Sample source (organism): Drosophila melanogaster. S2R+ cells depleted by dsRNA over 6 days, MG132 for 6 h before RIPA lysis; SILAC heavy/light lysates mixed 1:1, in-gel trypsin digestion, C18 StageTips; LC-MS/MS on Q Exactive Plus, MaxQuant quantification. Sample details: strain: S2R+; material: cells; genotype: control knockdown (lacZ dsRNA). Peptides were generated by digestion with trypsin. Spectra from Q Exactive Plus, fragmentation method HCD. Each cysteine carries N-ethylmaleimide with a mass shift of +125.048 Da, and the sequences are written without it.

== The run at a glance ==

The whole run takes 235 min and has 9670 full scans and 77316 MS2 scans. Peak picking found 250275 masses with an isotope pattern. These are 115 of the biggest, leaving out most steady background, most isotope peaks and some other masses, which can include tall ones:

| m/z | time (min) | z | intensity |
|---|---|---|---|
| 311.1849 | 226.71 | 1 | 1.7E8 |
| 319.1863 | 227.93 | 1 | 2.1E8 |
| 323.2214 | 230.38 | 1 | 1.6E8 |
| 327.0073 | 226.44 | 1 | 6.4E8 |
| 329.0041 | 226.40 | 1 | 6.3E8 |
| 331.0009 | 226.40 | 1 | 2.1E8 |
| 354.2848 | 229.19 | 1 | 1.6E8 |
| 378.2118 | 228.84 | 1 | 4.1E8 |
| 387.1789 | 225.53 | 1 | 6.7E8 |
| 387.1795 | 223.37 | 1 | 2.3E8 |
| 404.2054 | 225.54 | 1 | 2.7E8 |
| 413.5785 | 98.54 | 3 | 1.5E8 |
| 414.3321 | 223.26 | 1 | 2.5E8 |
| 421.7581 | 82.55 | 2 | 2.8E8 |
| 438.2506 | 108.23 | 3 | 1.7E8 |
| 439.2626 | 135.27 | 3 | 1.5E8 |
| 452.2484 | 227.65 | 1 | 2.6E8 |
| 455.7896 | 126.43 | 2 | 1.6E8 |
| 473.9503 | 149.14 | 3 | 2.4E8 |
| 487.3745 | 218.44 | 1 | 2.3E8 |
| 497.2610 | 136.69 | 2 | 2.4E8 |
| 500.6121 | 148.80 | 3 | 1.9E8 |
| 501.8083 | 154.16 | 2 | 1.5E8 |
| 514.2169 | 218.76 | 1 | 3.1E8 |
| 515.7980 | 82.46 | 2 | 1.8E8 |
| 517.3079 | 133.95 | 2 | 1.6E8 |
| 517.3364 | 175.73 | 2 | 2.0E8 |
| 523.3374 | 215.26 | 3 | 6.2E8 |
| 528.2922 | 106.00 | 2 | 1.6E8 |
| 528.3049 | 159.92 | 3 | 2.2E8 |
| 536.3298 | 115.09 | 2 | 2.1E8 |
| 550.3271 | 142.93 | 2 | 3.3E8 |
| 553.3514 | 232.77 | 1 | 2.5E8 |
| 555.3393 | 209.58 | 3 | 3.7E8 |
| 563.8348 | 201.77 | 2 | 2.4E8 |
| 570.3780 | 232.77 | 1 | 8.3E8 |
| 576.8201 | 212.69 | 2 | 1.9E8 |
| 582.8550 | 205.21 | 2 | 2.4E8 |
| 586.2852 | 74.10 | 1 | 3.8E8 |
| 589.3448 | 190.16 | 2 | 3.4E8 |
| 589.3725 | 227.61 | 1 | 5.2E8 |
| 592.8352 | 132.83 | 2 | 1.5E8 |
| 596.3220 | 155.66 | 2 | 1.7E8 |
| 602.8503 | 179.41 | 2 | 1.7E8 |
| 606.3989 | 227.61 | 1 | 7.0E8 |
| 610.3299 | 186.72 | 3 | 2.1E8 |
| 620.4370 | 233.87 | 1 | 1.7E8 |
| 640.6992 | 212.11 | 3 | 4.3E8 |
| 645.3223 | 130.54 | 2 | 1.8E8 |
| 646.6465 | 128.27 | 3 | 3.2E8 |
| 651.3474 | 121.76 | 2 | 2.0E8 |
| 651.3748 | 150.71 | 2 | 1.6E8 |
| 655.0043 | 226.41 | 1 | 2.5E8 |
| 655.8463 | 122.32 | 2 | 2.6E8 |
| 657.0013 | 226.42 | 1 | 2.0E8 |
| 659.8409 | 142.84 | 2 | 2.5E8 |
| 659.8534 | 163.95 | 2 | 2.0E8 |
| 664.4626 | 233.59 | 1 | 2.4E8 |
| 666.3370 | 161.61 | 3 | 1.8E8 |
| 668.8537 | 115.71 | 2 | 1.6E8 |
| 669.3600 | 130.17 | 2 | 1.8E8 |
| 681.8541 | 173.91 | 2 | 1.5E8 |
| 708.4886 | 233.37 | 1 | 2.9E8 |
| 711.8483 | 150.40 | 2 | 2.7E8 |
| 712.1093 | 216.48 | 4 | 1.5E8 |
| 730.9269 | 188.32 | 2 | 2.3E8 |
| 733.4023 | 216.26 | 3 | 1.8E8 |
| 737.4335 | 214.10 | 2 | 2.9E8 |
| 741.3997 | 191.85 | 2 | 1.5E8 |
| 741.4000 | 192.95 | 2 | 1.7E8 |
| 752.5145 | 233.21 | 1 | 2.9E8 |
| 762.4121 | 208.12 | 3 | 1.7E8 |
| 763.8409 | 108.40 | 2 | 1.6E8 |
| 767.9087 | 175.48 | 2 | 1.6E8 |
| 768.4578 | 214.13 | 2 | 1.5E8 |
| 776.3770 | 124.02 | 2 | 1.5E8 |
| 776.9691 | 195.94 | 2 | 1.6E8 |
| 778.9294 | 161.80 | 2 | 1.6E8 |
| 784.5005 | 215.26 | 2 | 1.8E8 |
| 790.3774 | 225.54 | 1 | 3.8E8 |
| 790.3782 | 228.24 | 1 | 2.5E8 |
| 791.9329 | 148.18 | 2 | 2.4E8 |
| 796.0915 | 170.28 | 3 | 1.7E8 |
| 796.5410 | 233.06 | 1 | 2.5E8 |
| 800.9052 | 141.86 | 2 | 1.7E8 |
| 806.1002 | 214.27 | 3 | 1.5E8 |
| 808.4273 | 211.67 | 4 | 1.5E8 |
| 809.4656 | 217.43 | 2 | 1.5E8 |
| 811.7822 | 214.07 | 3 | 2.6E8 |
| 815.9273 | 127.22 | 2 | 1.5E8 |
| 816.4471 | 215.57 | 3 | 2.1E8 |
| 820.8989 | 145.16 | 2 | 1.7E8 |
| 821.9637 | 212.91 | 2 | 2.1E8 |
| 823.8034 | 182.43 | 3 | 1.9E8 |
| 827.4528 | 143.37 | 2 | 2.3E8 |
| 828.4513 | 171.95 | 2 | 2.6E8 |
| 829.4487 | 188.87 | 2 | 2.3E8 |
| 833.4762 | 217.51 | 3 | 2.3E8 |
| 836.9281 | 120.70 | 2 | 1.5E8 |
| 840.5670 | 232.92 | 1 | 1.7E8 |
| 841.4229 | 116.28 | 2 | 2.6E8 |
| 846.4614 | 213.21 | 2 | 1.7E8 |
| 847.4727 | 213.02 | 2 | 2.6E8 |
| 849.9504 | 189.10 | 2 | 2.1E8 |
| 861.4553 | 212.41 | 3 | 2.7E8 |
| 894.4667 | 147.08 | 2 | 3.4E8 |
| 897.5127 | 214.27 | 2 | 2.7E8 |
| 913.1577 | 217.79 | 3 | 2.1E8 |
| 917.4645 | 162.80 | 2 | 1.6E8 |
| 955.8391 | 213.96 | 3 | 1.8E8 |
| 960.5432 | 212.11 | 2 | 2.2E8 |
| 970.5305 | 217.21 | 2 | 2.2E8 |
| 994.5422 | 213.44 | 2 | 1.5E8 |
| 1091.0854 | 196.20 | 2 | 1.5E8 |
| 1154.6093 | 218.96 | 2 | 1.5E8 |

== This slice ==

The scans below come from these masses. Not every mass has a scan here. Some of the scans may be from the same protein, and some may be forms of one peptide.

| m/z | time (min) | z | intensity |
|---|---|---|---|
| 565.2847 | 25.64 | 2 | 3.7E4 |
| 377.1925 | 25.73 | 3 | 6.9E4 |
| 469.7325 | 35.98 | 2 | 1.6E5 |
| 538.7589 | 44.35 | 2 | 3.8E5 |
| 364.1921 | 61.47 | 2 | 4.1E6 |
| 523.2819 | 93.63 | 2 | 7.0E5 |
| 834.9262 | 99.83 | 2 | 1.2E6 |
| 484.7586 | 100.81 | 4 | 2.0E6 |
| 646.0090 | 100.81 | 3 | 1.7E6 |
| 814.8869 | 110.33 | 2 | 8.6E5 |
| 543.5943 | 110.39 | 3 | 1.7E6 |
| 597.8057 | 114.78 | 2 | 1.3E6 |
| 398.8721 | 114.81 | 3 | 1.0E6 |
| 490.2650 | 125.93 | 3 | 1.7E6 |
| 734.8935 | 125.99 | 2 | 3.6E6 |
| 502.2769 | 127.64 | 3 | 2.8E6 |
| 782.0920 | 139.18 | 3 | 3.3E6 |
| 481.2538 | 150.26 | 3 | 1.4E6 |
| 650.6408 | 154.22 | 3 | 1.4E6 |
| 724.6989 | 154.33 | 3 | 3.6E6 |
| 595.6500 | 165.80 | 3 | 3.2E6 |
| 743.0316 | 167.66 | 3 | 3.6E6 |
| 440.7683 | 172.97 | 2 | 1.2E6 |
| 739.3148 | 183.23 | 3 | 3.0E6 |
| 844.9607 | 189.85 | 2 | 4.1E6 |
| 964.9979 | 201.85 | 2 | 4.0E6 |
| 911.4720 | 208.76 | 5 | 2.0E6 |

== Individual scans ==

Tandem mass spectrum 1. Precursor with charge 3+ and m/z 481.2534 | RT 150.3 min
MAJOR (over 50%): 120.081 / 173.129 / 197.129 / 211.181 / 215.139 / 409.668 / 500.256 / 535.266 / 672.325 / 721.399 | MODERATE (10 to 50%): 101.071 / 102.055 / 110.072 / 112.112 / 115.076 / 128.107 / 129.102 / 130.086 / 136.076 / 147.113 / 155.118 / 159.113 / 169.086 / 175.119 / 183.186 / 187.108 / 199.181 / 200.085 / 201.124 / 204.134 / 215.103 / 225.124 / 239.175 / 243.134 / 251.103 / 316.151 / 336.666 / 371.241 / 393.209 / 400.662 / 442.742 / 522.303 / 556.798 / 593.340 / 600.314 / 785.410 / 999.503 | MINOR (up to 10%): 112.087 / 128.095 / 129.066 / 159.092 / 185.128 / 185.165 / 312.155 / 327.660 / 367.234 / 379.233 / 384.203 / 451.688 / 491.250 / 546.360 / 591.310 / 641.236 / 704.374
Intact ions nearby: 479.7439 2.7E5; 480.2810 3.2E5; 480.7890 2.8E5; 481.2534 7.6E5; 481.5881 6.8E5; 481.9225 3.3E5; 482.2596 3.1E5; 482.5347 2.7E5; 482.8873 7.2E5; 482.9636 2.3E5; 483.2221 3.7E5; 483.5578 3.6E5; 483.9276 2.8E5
Peak assignments: 500.26 is y9++ | 215.14 is a2 | 535.27 is y5 | 672.33 is y6 | 336.67 is y6++ | 175.12 is y1 | 110.07 is Imm-H | 600.31 is y11++ | 785.41 is y7 | 316.15 is internal-SID | 393.21 is y7++ | 102.06 is a1 | 556.80 is y10++ | 225.12 is b2-H2O | 442.74 is y8++ | 243.13 is b2 | 999.50 is y9 | 112.09 is Imm-R-NH3 | 327.66 is y6-H2O++ | 312.16 is b3-H2O | 491.25 is y9-H2O++ | 384.20 is y7-H2O++ | 591.31 is y11-H2O++
Best candidate: ELSIDVLHSMAAR, probability 0.99

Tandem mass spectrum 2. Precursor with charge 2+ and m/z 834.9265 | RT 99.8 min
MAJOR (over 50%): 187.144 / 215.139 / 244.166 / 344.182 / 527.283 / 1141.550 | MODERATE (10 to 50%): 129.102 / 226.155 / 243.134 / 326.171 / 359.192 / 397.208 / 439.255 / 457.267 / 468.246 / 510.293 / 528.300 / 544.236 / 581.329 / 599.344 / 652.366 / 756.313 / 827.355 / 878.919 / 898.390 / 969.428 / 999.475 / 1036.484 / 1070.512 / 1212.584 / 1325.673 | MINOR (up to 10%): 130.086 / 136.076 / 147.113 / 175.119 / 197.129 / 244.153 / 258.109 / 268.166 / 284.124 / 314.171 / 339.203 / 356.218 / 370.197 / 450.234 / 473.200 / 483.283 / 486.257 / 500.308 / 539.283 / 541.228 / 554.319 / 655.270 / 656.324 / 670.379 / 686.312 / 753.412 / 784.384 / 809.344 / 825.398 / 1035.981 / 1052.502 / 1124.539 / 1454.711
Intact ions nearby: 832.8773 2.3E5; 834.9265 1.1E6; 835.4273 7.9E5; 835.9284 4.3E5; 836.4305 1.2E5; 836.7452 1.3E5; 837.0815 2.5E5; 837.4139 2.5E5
Peak assignments: 244.17 is y2 | 527.28 is y5 | 344.18 is b3 | 215.14 is b2 | 187.14 is a2 | 1141.55 is y11 | 999.48 is y9 | 1070.51 is y10 | 1212.58 is y12 | 581.33 is b6-H2O | 510.29 is b5-H2O | 129.10 is y1-H2O | 243.13 is internal-LE | 457.27 is b4 | 599.34 is b6 | 528.30 is b5 | 1325.67 is y13 | 652.37 is b7-H2O | 226.16 is y2-H2O | 359.19 is y3 | 439.26 is b4-H2O | 326.17 is b3-H2O | 656.32 is y6 | 356.22 is internal-LEL | 500.31 is a5 | 284.12 is internal-PAD | 147.11 is y1 | 670.38 is b7 | 473.20 is internal-TNQE | 1454.71 is y14 | 130.09 is y1-NH3 | 314.17 is internal-ELA | 784.38 is y7 | 258.11 is internal-QE | 1052.50 is y10-H2O | 197.13 is b2-H2O | 753.41 is b8-H2O
Best candidate: TLELAAATNQEPADPK, probability 0.99

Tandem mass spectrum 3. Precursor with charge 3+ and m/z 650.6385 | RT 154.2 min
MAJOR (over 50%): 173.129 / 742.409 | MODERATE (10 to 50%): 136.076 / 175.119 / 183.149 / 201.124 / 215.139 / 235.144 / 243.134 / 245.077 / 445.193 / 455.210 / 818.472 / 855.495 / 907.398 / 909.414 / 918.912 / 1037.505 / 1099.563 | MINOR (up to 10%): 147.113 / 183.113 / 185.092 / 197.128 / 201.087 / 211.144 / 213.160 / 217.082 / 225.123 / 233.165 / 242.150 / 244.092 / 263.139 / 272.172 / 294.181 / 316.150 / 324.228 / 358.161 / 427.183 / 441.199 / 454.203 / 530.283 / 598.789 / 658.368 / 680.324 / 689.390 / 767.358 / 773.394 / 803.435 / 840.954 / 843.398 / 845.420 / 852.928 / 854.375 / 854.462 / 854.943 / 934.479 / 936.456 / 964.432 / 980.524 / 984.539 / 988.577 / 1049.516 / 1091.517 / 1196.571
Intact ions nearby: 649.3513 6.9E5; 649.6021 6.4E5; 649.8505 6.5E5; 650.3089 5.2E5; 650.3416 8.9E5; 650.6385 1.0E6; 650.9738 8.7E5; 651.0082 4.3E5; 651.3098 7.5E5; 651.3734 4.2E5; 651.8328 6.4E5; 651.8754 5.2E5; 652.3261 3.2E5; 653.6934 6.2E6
Peak assignments: 173.13 is a2 | 201.12 is b2 | 136.08 is Imm-Y | 175.12 is y1 | 918.91 is y15++ | 680.32 is y11++ | 1049.52 is y9 | 316.15 is internal-DSL | 1196.57 is y10 | 427.18 is b4-NH3 | 598.79 is y10++ | 183.11 is b2-H2O | 934.48 is y8 | 689.39 is y6 | 803.44 is y7
Best candidate: ISENFYFDMNADSLKR, probability 0.99

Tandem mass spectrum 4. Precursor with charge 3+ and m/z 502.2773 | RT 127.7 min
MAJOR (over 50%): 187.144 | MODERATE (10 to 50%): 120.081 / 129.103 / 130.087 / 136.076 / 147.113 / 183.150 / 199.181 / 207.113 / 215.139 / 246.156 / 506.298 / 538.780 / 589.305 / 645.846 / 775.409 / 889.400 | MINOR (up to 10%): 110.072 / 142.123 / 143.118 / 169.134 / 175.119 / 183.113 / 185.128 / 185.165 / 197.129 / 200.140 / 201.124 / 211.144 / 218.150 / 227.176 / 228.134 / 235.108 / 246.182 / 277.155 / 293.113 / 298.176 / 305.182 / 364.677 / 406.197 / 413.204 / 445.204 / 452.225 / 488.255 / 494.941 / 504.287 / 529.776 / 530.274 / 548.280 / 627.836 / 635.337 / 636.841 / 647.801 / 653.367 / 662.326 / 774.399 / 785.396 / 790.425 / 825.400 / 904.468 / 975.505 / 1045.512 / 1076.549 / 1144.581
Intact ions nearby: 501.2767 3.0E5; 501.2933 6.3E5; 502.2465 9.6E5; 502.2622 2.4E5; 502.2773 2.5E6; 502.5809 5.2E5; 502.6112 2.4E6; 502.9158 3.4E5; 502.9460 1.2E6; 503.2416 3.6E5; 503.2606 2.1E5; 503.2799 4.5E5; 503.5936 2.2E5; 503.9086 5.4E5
Peak assignments: 187.14 is a2 | 645.85 is y11++ | 215.14 is b2 | 129.10 is y1-H2O | 136.08 is Imm-Y | 147.11 is y1 | 589.31 is y10++ | 199.18 is internal-IL-CO | 120.08 is Imm-F | 506.30 is y4 | 538.78 is y9++ | 130.09 is y1-NH3 | 227.18 is internal-IL | 653.37 is y5 | 110.07 is Imm-H | 246.18 is y2 | 197.13 is b2-H2O | 1076.55 is y9 | 790.43 is y6 | 904.47 is y7 | 636.84 is y11-H2O++ | 975.51 is y8 | 488.26 is y8++ | 529.78 is y9-H2O++
Best candidate: TILTTANHFPYVK, probability 0.99

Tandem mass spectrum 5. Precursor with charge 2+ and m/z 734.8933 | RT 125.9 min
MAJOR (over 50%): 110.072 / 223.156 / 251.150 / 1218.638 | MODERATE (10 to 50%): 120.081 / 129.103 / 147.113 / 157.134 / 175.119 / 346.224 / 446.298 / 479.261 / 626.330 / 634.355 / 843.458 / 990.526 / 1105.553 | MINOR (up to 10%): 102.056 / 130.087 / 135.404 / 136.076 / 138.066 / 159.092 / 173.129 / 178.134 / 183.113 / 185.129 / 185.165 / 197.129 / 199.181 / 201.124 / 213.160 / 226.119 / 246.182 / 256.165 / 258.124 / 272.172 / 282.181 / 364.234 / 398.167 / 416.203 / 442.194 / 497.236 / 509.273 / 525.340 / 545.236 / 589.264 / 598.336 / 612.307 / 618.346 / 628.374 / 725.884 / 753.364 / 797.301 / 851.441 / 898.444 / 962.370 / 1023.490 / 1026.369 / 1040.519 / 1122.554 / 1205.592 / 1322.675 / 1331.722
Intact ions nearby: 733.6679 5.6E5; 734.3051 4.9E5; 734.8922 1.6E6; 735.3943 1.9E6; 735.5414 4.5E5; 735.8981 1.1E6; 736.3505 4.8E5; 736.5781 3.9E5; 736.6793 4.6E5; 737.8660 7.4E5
Peak assignments: 223.16 is a2 | 251.15 is b2 | 1218.64 is y11 | 110.07 is Imm-H | 843.46 is y8 | 990.53 is y9 | 129.10 is y1-H2O | 346.22 is b3-H2O | 1105.55 is y10 | 147.11 is y1 | 479.26 is b4 | 626.33 is b5 | 446.30 is y4 | 120.08 is Imm-F | 1023.49 is b9 | 364.23 is b3 | 173.13 is internal-VT-CO | 1331.72 is y12 | 246.18 is y2 | 201.12 is internal-VT | 130.09 is y1-NH3 | 598.34 is a5 | 226.12 is internal-PQ | 398.17 is internal-PQGD | 725.88 is p-H2O++ | 1122.55 is b10 | 618.35 is y6 | 1205.59 is b11-H2O | 851.44 is b7 | 183.11 is internal-VT-H2O | 1322.68 is b12 | 612.31 is b11++ | 497.24 is internal-PQGDV
Best candidate: HILDFPQGDVTVK, probability 0.99

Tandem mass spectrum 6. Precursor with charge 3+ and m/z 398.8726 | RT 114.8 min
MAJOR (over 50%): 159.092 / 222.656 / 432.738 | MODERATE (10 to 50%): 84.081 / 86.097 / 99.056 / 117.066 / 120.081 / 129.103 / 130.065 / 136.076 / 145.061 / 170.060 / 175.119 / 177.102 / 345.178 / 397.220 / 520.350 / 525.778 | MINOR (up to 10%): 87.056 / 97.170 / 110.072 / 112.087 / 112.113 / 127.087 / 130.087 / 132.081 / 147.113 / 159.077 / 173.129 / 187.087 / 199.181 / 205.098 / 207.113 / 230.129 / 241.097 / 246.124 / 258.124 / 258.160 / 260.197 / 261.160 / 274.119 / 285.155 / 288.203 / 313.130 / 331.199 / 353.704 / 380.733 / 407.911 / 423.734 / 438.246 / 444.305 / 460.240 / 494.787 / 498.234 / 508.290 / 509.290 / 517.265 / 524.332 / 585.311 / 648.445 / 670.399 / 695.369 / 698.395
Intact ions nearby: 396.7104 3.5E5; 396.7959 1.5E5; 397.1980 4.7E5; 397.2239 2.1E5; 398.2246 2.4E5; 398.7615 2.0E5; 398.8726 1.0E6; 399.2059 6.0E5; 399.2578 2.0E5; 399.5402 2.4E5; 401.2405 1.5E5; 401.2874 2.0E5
Peak assignments: 432.74 is y7++ | 222.66 is y3++ | 159.09 is Imm-W | 120.08 is Imm-F | 525.78 is y8++ | 86.10 is Imm-L/I | 397.22 is y6++ | 175.12 is y1 | 117.07 is a2 | 145.06 is b2 | 517.27 is y8-NH3++ | 313.13 is b3-H2O | 353.70 is y5++ | 112.09 is Imm-R-NH3 | 246.12 is internal-SW-CO | 423.73 is y7-H2O++ | 230.13 is internal-WA-CO | 159.08 is internal-AS | 258.12 is internal-WA | 274.12 is internal-SW | 444.31 is y3
Best candidate: GSWASFDLRR, probability 0.99

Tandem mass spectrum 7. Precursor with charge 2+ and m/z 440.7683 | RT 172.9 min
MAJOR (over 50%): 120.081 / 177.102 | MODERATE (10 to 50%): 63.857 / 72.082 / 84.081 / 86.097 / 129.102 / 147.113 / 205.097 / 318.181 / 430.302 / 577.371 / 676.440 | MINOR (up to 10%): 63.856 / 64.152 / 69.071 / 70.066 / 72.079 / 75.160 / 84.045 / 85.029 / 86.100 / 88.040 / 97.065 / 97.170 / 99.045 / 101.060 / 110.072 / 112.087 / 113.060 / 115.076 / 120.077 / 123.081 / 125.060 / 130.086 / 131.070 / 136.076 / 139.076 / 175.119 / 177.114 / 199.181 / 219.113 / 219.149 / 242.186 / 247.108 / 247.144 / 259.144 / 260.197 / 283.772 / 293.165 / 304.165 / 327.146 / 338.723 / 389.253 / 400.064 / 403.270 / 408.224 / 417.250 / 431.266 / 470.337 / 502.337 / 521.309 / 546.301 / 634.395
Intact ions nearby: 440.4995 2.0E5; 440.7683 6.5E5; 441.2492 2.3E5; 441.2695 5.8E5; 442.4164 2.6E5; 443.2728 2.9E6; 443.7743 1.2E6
Peak assignments: 177.10 is a2 | 120.08 is Imm-F | 72.08 is Imm-V | 577.37 is y5 | 676.44 is y6 | 205.10 is b2 | 86.10 is Imm-L/I | 129.10 is y1-H2O | 430.30 is y4 | 147.11 is y1 | 84.08 is Imm-K-NH3 | 318.18 is internal-FGL | 304.17 is b3 | 260.20 is y2 | 219.15 is internal-FV-CO | 417.25 is internal-VFGL | 130.09 is y1-NH3 | 338.72 is y6++ | 247.14 is internal-FV | 242.19 is y2-H2O | 431.27 is internal-FGLI
Best candidate: GFVFGLIK, probability 0.98

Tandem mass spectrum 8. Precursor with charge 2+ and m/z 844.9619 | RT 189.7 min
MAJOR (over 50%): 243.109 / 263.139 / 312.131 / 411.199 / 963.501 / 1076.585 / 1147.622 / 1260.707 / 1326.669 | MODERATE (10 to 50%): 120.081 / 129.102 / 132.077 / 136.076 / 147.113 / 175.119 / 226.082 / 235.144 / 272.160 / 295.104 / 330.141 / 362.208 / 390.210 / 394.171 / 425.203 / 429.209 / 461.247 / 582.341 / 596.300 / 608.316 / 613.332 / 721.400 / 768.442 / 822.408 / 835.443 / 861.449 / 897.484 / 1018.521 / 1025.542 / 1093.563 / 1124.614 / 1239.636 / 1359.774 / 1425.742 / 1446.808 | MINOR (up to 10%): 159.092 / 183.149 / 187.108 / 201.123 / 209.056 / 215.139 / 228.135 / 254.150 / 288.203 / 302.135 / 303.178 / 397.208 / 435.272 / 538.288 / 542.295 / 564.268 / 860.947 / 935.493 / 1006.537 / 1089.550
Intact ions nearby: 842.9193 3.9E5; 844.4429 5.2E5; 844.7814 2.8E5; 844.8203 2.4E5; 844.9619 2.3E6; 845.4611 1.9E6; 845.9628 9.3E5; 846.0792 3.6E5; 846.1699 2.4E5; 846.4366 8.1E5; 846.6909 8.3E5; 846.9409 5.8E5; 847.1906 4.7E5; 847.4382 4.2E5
Peak assignments: 1260.71 is y11 | 1147.62 is y10 | 243.11 is b2 | 1076.59 is y9 | 411.20 is b4-H2O | 963.50 is y8 | 312.13 is b3-H2O | 1446.81 is y13 | 835.44 is y7 | 608.32 is y5 | 175.12 is y1 | 226.08 is b2-NH3 | 120.08 is Imm-F | 461.25 is y4 | 1359.77 is y12 | 390.21 is y3 | 330.14 is b3 | 429.21 is b4 | 613.33 is b6 | 721.40 is y6 | 596.30 is b6-NH3 | 542.30 is b5 | 303.18 is y2 | 228.14 is internal-NL | 187.11 is internal-SV
Best candidate: NQSVLALQNLFASQR, probability 0.90

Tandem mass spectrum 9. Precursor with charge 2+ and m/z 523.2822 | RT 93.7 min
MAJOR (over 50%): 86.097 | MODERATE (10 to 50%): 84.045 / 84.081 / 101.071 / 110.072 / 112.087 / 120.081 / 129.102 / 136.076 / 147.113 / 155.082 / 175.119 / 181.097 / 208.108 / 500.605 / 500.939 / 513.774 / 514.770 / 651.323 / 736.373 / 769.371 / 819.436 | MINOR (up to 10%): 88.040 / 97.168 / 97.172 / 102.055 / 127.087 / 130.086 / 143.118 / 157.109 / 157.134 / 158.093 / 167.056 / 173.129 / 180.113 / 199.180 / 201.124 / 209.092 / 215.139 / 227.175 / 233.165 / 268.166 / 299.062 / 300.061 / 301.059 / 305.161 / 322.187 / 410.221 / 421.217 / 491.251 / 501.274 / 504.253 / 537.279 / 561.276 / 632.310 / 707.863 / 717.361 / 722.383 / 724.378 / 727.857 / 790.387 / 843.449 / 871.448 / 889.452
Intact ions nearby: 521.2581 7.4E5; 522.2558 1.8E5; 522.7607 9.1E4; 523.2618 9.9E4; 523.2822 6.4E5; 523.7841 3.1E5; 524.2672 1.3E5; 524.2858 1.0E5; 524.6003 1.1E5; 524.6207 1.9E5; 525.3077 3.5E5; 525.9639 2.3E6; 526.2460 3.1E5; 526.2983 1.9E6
Peak assignments: 120.08 is Imm-F | 175.12 is y1 | 514.77 is p-NH3++ | 136.08 is Imm-Y | 112.09 is Imm-R-NH3 | 889.45 is y7 | 158.09 is y1-NH3 | 724.38 is b6 | 871.45 is b7 | 157.11 is y1-H2O | 305.16 is y2-NH3 | 790.39 is y6 | 843.45 is a7 | 322.19 is y2
Best candidate: RVFGTYFR, probability 0.98

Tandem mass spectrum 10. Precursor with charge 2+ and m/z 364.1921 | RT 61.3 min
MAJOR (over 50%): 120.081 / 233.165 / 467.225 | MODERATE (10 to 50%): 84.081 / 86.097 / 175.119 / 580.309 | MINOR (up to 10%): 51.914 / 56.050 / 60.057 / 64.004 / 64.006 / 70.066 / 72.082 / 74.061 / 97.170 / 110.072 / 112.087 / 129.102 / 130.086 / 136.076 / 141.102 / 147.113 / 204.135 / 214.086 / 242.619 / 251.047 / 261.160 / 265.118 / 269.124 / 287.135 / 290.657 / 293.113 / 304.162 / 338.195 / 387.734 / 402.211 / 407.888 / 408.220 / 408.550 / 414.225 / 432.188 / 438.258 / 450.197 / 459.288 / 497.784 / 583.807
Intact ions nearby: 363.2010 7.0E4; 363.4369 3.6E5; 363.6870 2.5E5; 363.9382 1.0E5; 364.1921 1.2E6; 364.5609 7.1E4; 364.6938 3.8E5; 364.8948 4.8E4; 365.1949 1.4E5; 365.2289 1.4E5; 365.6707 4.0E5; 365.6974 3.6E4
Peak assignments: 120.08 is Imm-F | 467.23 is b4 | 84.08 is Imm-K-NH3 | 129.10 is a2 | 130.09 is y1-NH3 | 261.16 is y3 | 72.08 is Imm-V | 304.16 is b3 | 147.11 is y1 | 136.08 is Imm-Y | 204.14 is y2
Best candidate: VGFYGGK, probability 0.75; alternatively something else, probability 0.25

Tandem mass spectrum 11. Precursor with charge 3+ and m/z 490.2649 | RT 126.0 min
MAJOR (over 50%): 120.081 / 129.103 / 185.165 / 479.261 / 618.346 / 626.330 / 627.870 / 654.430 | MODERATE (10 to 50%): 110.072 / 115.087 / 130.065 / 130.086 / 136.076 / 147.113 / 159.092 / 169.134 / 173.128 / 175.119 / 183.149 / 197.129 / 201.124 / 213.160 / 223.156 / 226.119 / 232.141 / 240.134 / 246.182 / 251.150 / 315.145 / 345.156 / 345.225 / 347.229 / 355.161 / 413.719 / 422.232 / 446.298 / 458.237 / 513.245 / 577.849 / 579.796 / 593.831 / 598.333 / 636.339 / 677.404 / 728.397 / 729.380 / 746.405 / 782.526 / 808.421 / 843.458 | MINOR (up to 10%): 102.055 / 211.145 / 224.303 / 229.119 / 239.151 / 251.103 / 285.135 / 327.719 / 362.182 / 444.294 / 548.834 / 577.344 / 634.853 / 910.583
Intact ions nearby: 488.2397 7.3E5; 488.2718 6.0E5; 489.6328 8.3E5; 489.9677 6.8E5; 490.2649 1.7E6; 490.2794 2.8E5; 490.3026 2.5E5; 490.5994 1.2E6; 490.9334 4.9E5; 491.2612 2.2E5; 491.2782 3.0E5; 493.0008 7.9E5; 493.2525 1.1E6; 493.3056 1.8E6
Same neutral mass as scan 5, in a different charge state and at about the same time. Recurring here: scan 5's b2, b4, b5, y1, y2, y4, y6 and y8.
Peak assignments: 120.08 is Imm-F | 626.33 is b5 | 618.35 is y6 | 479.26 is b4 | 129.10 is y1-H2O | 422.23 is y8++ | 110.07 is Imm-H | 729.38 is y7-NH3 | 413.72 is y8-NH3++ | 251.15 is b2 | 223.16 is a2 | 173.13 is internal-VT-CO | 598.33 is a5 | 746.41 is y7 | 226.12 is internal-PQ | 147.11 is y1 | 130.09 is y1-NH3 | 446.30 is y4 | 240.13 is b4++ | 347.23 is y3 | 843.46 is y8 | 728.40 is y7-H2O | 201.12 is internal-VT | 246.18 is y2 | 229.12 is internal-LD
Best candidate: HILDFPQGDVTVK, probability 0.99

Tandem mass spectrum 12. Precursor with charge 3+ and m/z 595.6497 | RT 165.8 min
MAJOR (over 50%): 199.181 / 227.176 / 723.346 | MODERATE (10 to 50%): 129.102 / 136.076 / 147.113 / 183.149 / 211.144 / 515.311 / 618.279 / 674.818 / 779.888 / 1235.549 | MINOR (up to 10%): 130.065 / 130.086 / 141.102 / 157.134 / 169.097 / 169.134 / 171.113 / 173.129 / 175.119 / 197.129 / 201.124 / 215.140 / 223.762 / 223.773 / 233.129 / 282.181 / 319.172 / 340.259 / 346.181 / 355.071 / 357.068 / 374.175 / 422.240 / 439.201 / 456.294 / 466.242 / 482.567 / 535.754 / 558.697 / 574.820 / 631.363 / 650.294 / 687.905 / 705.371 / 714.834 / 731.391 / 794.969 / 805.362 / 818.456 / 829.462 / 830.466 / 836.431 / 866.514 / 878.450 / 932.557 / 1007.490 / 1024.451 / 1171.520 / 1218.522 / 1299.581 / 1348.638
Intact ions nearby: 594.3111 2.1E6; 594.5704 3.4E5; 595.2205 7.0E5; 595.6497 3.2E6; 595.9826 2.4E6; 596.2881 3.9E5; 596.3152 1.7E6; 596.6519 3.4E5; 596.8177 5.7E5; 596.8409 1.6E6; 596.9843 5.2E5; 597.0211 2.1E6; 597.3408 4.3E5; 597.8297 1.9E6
Peak assignments: 723.35 is y11++ | 227.18 is b2 | 199.18 is a2 | 779.89 is y12++ | 183.15 is internal-IP-CO | 129.10 is y1-H2O | 1235.55 is y9 | 211.14 is internal-IP | 618.28 is y9++ | 147.11 is y1 | 674.82 is y10++ | 482.57 is y11+++ | 130.09 is y1-NH3 | 714.83 is y11-NH3++ | 422.24 is y3 | 1348.64 is y10 | 878.45 is y7 | 1218.52 is y9-NH3 | 340.26 is b3 | 836.43 is y13++ | 1007.49 is y8 | 439.20 is internal-PIC
Best candidate: ILIPICEANRDFQK, probability 0.99

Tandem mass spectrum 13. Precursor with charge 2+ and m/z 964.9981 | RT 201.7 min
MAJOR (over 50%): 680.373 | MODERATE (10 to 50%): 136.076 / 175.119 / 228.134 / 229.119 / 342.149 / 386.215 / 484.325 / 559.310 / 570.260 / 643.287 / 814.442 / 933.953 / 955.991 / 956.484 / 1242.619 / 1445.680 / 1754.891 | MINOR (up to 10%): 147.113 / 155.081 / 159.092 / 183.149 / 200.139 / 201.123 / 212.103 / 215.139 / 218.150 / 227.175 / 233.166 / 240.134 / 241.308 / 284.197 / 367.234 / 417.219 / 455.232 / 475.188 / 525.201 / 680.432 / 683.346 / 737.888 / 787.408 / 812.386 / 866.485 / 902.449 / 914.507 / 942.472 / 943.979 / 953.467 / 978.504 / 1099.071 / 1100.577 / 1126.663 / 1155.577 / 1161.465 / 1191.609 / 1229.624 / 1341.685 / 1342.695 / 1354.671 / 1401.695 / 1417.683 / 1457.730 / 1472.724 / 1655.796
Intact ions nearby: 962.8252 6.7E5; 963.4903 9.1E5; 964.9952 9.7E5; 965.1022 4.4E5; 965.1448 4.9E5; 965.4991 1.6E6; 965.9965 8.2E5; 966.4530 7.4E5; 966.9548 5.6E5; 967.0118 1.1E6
Peak assignments: 680.37 is y11++ | 175.12 is y1 | 484.33 is y4 | 1445.68 is b11 | 559.31 is y9++ | 570.26 is b4 | 956.48 is p-NH3++ | 1754.89 is b14 | 136.08 is Imm-Y | 229.12 is internal-LD | 342.15 is b2 | 955.99 is p-H2O++ | 1100.58 is y9-NH3 | 201.12 is internal-LD-CO | 1229.62 is y10-NH3 | 227.18 is internal-LL | 737.89 is y12++ | 1417.68 is a11 | 866.49 is y7-NH3 | 1457.73 is y12-NH3 | 812.39 is b6 | 683.35 is b5 | 455.23 is b3
Best candidate: CLLDIEYANREPLVR, probability 0.99

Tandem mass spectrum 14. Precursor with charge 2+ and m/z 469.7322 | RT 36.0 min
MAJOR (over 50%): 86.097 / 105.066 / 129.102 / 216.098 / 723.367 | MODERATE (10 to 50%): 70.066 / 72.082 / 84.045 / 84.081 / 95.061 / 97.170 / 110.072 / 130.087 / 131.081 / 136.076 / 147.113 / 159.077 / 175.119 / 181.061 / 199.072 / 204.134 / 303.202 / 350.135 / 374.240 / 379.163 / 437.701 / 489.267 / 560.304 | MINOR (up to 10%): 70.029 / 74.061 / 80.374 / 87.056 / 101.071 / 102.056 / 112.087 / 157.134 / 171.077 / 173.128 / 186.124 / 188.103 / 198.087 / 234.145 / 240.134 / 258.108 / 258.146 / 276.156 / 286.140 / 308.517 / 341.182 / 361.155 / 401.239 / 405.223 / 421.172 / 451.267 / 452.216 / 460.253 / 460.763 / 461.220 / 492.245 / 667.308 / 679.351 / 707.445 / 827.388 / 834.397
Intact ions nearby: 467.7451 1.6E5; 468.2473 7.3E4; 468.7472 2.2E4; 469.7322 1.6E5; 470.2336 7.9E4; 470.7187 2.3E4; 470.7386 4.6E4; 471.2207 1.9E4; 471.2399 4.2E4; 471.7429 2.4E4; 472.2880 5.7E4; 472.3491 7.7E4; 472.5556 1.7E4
Peak assignments: 216.10 is b2 | 723.37 is y7 | 129.10 is y1-H2O | 84.08 is Imm-K-NH3 | 204.13 is y2 | 560.30 is y6 | 147.11 is y1 | 72.08 is Imm-V | 199.07 is b2-NH3 | 136.08 is Imm-Y | 489.27 is y5 | 84.05 is Imm-Q-NH3 | 374.24 is y4 | 303.20 is y3 | 130.09 is y1-NH3 | 350.14 is internal-YAD | 379.16 is b3 | 834.40 is y8-NH3 | 188.10 is a2 | 186.12 is y2-H2O | 198.09 is b2-H2O | 286.14 is internal-DAV | 101.07 is Imm-Q | 421.17 is internal-YADA | 461.22 is p-NH3++ | 258.11 is internal-ADA
Best candidate: SQYADAVGK, probability 0.99

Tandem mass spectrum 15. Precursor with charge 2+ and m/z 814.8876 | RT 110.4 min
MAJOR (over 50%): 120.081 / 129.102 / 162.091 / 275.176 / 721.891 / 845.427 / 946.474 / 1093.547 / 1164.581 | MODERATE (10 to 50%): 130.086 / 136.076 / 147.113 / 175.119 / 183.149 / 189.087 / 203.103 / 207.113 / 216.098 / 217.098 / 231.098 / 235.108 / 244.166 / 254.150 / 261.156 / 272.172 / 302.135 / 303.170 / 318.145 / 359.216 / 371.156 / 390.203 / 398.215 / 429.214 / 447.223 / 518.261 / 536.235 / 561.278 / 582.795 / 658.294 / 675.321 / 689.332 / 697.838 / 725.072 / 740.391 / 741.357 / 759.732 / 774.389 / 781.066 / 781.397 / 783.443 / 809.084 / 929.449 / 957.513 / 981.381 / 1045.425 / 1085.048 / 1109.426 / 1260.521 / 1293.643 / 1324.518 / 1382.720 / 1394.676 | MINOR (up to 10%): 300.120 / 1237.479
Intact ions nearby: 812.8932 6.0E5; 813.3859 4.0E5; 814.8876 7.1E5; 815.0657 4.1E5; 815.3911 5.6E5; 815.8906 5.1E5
Peak assignments: 946.47 is y8 | 1093.55 is y9 | 120.08 is Imm-F | 845.43 is y7 | 129.10 is y1-H2O | 1164.58 is y10 | 675.32 is y5 | 398.22 is y3 | 774.39 is y6 | 231.10 is internal-TE | 318.15 is b3-H2O | 302.14 is internal-TEA | 147.11 is y1 | 561.28 is y4 | 261.16 is y2 | 697.84 is y12++ | 235.11 is b2 | 136.08 is Imm-Y | 207.11 is a2 | 130.09 is y1-NH3 | 741.36 is y13++ | 189.09 is internal-ST | 689.33 is y12-NH3++ | 929.45 is y8-NH3 | 658.29 is y5-NH3 | 536.24 is b5 | 203.10 is internal-TE-CO | 582.80 is y10++ | 217.10 is b2-H2O | 1394.68 is y12
Best candidate: FSTEAFTAVNYHNK, probability 0.99

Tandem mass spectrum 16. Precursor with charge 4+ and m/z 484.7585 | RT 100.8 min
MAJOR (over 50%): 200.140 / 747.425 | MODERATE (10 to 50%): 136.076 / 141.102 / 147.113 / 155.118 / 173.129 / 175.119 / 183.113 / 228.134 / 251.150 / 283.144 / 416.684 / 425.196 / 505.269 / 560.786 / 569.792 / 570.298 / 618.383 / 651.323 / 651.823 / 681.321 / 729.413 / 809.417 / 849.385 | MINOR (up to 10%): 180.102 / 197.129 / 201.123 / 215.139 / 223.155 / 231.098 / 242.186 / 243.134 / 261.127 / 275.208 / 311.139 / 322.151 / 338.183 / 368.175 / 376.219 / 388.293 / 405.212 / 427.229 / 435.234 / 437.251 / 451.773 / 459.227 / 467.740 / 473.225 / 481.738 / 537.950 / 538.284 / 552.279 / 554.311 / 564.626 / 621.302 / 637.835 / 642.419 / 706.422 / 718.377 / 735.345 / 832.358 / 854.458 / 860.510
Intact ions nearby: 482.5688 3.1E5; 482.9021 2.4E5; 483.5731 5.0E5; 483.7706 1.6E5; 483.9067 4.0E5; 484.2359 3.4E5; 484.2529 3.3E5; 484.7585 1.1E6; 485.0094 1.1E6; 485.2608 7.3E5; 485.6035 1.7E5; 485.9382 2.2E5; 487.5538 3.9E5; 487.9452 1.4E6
Peak assignments: 200.14 is a2 | 747.43 is y6 | 570.30 is y15+++ | 618.38 is y5 | 147.11 is y1 | 228.13 is b2 | 729.41 is y6-H2O | 322.15 is internal-PSH | 860.51 is y7 | 275.21 is y2 | 435.23 is internal-IPSH | 388.29 is y3 | 621.30 is internal-PSHIGE | 481.74 is b9++ | 473.23 is b9-NH3++ | 538.28 is y14+++ iso1 | 637.84 is y11++ | 537.95 is y14+++
Best candidate: NIPSHIGENNIETELKK, probability 0.99
Probably mixed in: FYESIKEDVYR, 3+, precursor 483.57. Ions: 175.12 is y1 | 311.14 is b2 | 338.18 is y2 | 437.25 is y3 | 552.28 is y4 | 681.32 is y5 | 809.42 is y6

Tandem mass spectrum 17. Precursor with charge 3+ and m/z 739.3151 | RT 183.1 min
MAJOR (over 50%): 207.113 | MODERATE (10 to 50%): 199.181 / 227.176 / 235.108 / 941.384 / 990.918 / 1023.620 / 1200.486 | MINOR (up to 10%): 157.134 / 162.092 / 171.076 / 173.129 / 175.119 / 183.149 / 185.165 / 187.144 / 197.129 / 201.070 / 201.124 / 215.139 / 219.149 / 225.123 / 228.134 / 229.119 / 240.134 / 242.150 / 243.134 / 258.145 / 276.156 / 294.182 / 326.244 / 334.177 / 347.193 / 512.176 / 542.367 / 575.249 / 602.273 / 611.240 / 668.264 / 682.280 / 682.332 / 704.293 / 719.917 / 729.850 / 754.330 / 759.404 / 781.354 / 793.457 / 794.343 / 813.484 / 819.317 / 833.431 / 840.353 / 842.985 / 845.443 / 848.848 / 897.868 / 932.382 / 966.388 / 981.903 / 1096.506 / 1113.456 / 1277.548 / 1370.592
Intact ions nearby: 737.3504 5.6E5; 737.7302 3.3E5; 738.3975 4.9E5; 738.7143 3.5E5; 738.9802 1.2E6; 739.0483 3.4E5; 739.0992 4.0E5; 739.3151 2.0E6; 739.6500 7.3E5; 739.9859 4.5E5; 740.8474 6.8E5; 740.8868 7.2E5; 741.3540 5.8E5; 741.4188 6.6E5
Peak assignments: -
Best candidate: none found

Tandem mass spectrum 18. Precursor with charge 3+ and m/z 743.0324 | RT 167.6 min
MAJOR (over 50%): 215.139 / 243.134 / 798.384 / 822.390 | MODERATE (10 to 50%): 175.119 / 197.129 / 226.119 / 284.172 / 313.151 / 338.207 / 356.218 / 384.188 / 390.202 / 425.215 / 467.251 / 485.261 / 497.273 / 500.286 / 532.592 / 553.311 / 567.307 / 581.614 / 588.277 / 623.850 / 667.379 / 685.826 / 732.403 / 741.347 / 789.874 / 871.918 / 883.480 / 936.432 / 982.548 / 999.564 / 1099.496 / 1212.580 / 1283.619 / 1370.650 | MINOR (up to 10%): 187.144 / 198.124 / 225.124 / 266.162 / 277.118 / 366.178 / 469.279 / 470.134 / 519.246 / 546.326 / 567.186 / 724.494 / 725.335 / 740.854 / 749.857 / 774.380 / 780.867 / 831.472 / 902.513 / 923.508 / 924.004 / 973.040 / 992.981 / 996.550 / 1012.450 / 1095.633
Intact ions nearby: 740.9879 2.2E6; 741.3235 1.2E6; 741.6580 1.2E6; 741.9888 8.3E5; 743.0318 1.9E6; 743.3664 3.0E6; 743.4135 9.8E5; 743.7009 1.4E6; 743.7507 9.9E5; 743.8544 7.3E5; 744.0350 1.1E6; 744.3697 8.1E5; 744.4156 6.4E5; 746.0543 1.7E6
Peak assignments: 798.38 is y13++ | 243.13 is b2 | 215.14 is a2 | 822.39 is y6 | 1099.50 is y8 | 871.92 is y14++ | 1370.65 is y11 | 936.43 is y7 | 226.12 is internal-PQ | 338.21 is b3-H2O | 1212.58 is y9 | 384.19 is internal-PQSA | 685.83 is y11++ | 485.26 is b4 | 1283.62 is y10 | 175.12 is y1 | 588.28 is y4 | 356.22 is b3 | 425.22 is y3 | 313.15 is internal-PQS | 467.25 is b4-H2O | 497.27 is internal-PQSAI | 741.35 is y12-NH3++ | 390.20 is internal-LEF | 789.87 is y13-NH3++ | 225.12 is b2-H2O | 992.98 is y16++ | 198.12 is internal-PQ-CO | 749.86 is y12++ | 725.34 is y5 | 740.85 is y12-H2O++ | 277.12 is internal-EF
Best candidate: EILEFPQSAIYNPHYSYR, probability 0.99

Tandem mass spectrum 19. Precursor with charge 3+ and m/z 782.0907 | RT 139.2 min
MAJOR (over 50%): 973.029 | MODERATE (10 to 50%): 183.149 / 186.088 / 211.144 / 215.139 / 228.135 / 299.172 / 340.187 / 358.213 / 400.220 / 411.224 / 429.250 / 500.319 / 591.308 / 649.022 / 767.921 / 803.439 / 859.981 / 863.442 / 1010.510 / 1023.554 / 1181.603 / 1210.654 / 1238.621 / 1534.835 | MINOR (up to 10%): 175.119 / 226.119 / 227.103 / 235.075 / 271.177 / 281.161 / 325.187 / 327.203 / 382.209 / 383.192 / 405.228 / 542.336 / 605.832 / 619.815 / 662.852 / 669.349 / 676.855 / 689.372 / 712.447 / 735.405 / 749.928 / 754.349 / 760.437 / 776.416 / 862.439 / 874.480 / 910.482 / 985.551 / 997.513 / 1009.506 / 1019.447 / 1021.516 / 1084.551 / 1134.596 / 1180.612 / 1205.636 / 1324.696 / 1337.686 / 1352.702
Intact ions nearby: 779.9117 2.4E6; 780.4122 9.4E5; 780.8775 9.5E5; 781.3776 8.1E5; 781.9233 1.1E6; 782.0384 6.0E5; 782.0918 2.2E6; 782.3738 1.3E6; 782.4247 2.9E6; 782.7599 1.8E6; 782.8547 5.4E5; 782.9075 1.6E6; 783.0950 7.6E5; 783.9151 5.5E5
Peak assignments: 973.03 is y18++ | 767.92 is y14++ | 299.17 is b3 | 1534.84 is y14 | 400.22 is b4 | 1210.65 is y11 | 186.09 is b2 | 1023.55 is y19++ | 803.44 is y15++ | 183.15 is internal-PI-CO | 211.14 is internal-PI | 215.14 is internal-LT | 859.98 is y16++ | 411.22 is internal-PELA | 340.19 is internal-PEL | 227.10 is internal-PE | 382.21 is b4-H2O | 605.83 is y11++ | 776.42 is p-NH3+++ | 1324.70 is y12 | 271.18 is a3 | 985.55 is y9 | 325.19 is internal-PIN | 712.45 is y6 | 281.16 is b3-H2O | 383.19 is b4-NH3 | 226.12 is internal-PQ | 662.85 is y12++
Best candidate: NALTPELAPINPQSADNVRPVK, probability 0.90
Probably mixed in: LNVGPSSTQLYMVR, 2+, precursor 782.91. Ions: 175.12 is y1 | 228.14 is b2 | 327.20 is b3 | 405.23 is y3 | 910.48 is y7 | 997.51 is y8 | 1084.55 is y9 | 1181.60 is y10 | 1238.62 is y11 | 1337.69 is y12

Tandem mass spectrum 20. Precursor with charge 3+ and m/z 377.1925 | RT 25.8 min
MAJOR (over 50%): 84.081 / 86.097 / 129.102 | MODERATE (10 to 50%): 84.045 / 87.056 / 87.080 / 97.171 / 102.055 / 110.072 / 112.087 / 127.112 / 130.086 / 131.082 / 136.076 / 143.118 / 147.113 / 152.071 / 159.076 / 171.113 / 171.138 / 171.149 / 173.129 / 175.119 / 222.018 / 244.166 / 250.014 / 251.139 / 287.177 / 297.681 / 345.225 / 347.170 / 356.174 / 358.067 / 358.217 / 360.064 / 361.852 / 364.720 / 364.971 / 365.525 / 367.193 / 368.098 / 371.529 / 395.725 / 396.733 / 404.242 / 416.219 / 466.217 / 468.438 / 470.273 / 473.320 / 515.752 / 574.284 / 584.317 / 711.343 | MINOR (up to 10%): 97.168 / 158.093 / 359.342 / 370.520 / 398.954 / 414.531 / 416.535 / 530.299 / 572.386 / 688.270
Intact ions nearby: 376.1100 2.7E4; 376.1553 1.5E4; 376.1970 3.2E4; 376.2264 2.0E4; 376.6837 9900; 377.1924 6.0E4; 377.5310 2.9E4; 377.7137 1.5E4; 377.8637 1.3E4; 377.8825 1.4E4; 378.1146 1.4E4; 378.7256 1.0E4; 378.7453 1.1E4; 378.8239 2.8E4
Peak assignments: 84.08 is Imm-K-NH3 | 129.10 is y1-H2O | 147.11 is y1 | 244.17 is y2 | 110.07 is Imm-H | 136.08 is Imm-Y | 171.15 is a2 | 102.06 is Imm-E | 84.05 is Imm-E-H2O | 515.75 is y9++ | 130.09 is y1-NH3 | 466.22 is y8++ | 356.17 is y6++ | 87.06 is Imm-N | 711.34 is y6 | 347.17 is y6-H2O++ | 574.28 is y5
Best candidate: VVGYHSNEPK, probability 0.95

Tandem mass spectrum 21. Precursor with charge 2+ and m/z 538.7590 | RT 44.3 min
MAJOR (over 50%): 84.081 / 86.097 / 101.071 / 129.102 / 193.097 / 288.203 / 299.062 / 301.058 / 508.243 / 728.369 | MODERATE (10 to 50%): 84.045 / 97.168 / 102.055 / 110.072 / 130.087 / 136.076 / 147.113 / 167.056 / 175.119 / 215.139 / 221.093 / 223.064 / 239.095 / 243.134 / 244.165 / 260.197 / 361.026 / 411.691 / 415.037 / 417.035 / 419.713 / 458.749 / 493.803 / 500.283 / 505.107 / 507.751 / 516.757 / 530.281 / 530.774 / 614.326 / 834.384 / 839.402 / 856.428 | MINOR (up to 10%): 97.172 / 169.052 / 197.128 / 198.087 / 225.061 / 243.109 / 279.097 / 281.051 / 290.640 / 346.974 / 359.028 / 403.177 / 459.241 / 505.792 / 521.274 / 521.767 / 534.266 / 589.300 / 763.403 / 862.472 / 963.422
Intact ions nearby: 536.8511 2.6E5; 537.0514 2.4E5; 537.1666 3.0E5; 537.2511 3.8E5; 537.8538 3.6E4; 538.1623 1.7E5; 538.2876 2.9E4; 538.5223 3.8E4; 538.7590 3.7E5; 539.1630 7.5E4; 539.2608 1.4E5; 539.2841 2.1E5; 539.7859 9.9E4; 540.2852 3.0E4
Peak assignments: 193.10 is a2 | 288.20 is y2 | 101.07 is Imm-Q | 86.10 is Imm-L/I | 728.37 is y6 | 500.28 is y4 | 84.05 is Imm-Q-NH3 | 136.08 is Imm-Y | 856.43 is y7 | 175.12 is y1 | 419.71 is y7-H2O++ | 221.09 is b2 | 614.33 is y5 | 839.40 is y7-NH3
Best candidate: GYQNNPDLR, probability 0.99

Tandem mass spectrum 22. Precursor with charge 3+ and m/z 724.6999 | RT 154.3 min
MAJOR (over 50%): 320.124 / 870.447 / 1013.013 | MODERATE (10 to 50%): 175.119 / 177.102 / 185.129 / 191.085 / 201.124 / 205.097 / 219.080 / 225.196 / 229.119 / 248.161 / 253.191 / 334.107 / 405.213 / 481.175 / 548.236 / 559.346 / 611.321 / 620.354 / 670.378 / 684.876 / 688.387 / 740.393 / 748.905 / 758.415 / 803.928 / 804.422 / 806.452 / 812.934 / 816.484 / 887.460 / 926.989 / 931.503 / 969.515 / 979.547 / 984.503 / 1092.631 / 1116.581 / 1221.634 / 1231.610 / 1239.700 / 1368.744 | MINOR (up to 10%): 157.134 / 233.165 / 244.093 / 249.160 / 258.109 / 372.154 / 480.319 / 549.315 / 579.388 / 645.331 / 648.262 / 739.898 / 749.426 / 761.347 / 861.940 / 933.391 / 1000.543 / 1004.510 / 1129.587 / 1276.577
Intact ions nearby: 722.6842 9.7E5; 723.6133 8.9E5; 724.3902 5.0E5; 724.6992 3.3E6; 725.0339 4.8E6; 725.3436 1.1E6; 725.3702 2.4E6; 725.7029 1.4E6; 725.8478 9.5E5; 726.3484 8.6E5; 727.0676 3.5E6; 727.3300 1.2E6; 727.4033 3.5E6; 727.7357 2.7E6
Peak assignments: 320.12 is b3 | 870.45 is y14++ | 1013.01 is y17++ | 979.55 is y8 | 559.35 is y5 | 984.50 is y16++ | 926.99 is y15++ | 804.42 is y13-NH3++ | 205.10 is b2 | 248.16 is y2 | 816.48 is y7 | 812.93 is y13++ | 1092.63 is y9 | 201.12 is internal-DL-CO | 177.10 is a2 | 1239.70 is y10 | 748.91 is y12++ | 688.39 is y6 | 740.39 is y12-NH3++ | 803.93 is y13-H2O++ | 620.35 is y10++ | 229.12 is internal-DL | 1368.74 is y11 | 684.88 is y11++ | 548.24 is b5 | 670.38 is y6-H2O | 244.09 is internal-DQ | 861.94 is y14-NH3++ | 372.15 is internal-DQQ | 933.39 is b8 | 739.90 is y12-H2O++ | 258.11 is internal-QE
Best candidate: FGDLDQQEFIYKEPTLTK, probability 0.99

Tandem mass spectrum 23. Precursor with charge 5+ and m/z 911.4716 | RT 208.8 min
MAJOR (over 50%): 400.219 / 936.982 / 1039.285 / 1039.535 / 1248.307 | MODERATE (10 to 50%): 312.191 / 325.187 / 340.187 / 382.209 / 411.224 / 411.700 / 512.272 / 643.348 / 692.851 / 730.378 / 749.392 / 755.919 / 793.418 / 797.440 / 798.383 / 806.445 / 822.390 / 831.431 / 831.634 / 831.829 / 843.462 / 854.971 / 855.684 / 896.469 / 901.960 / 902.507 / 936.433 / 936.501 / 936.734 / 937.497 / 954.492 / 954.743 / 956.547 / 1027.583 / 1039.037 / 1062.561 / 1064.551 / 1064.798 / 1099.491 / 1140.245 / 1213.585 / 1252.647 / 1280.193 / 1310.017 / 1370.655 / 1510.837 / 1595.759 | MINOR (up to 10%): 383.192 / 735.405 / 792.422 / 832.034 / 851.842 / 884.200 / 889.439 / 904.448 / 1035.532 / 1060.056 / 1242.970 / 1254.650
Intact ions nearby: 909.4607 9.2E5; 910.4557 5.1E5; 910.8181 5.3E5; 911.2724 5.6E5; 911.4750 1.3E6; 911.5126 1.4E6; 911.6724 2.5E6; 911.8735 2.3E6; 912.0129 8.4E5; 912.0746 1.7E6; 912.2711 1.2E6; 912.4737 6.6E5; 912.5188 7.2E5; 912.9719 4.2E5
Peak assignments: 400.22 is b4 | 1248.31 is y32+++ | 798.38 is y13++ | 411.22 is internal-PELA | 822.39 is y6 | 340.19 is internal-PEL | 1099.49 is y8 | 1140.25 is y29+++ | 1595.76 is y13 | 937.50 is b26+++ | 382.21 is b4-H2O | 325.19 is internal-PIN | 312.19 is internal-LTP | 936.43 is y7 | 411.70 is y6++ | 1370.66 is y11 | 793.42 is b8-NH3 | 792.42 is b8-H2O | 383.19 is b4-NH3
Best candidate: NALTPELAPINPQSADNVRPVKEILEFPQSAIYNPHYSYR picked at isotope +1, probability 0.55; alternatively something else, probability 0.45

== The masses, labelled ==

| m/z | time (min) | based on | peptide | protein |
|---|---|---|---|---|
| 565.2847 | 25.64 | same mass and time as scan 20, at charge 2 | VVGYHSNEPK | Zir |
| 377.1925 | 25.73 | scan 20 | VVGYHSNEPK | Zir |
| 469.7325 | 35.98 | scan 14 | SQYADAVGK | Zir |
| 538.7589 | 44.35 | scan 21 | GYQNNPDLR | Zir |
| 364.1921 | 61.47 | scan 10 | VGFYGGK (uncertain) | Zir, if the peptide is right |
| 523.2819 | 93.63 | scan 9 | RVFGTYFR | Zir |
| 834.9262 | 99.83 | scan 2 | TLELAAATNQEPADPK | Zir |
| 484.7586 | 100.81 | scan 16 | NIPSHIGENNIETELKK | Zir |
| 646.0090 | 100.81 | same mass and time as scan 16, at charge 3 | NIPSHIGENNIETELKK | Zir |
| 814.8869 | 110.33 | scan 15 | FSTEAFTAVNYHNK | Zir |
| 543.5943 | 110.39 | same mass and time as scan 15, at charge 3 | FSTEAFTAVNYHNK | Zir |
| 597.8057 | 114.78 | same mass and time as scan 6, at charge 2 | GSWASFDLRR | Zir |
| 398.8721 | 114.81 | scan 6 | GSWASFDLRR | Zir |
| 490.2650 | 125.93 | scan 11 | HILDFPQGDVTVK | Zir |
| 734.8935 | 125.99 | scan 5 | HILDFPQGDVTVK | Zir |
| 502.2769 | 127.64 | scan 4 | TILTTANHFPYVK | Zir |
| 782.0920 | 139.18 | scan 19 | NALTPELAPINPQSADNVRPVK | Zir |
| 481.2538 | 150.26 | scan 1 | ELSIDVLHSMAAR | Zir |
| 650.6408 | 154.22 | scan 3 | ISENFYFDMNADSLKR | Zir |
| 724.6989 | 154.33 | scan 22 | FGDLDQQEFIYKEPTLTK | Zir |
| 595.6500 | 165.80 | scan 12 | ILIPICEANRDFQK | Zir |
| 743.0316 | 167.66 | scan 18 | EILEFPQSAIYNPHYSYR | Zir |
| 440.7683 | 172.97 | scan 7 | GFVFGLIK | Zir |
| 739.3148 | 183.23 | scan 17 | unknown | - |
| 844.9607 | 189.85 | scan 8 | NQSVLALQNLFASQR | Zir |
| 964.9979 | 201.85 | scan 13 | CLLDIEYANREPLVR | Zir |
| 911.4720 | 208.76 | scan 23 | NALTPELAPINPQSADNVRPVKEILEFPQSAIYNPHYSYR picked at isotope +1 (uncertain) | Zir, if the peptide is right |

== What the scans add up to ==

- Scans 1, 2, 3, 4, 5, 6, 7, 8, 9, 11, 12, 13, 14, 15, 16, 18, 19, 20, 21 and 22: 19 peptides of LD20667p (Zir, Q9VPI9). These scans cover residues 68-80, 195-204, 300-315, 551-590, 640-653, 783-814, 925-937, 1015-1024, 1047-1054, 1385-1393, 1449-1463, 1610-1618, 1731-1744, 1766-1773, 1781-1798, 1894-1906 and 1933-1948 of its 2064 residues. Scans 10 and 23 may belong here too.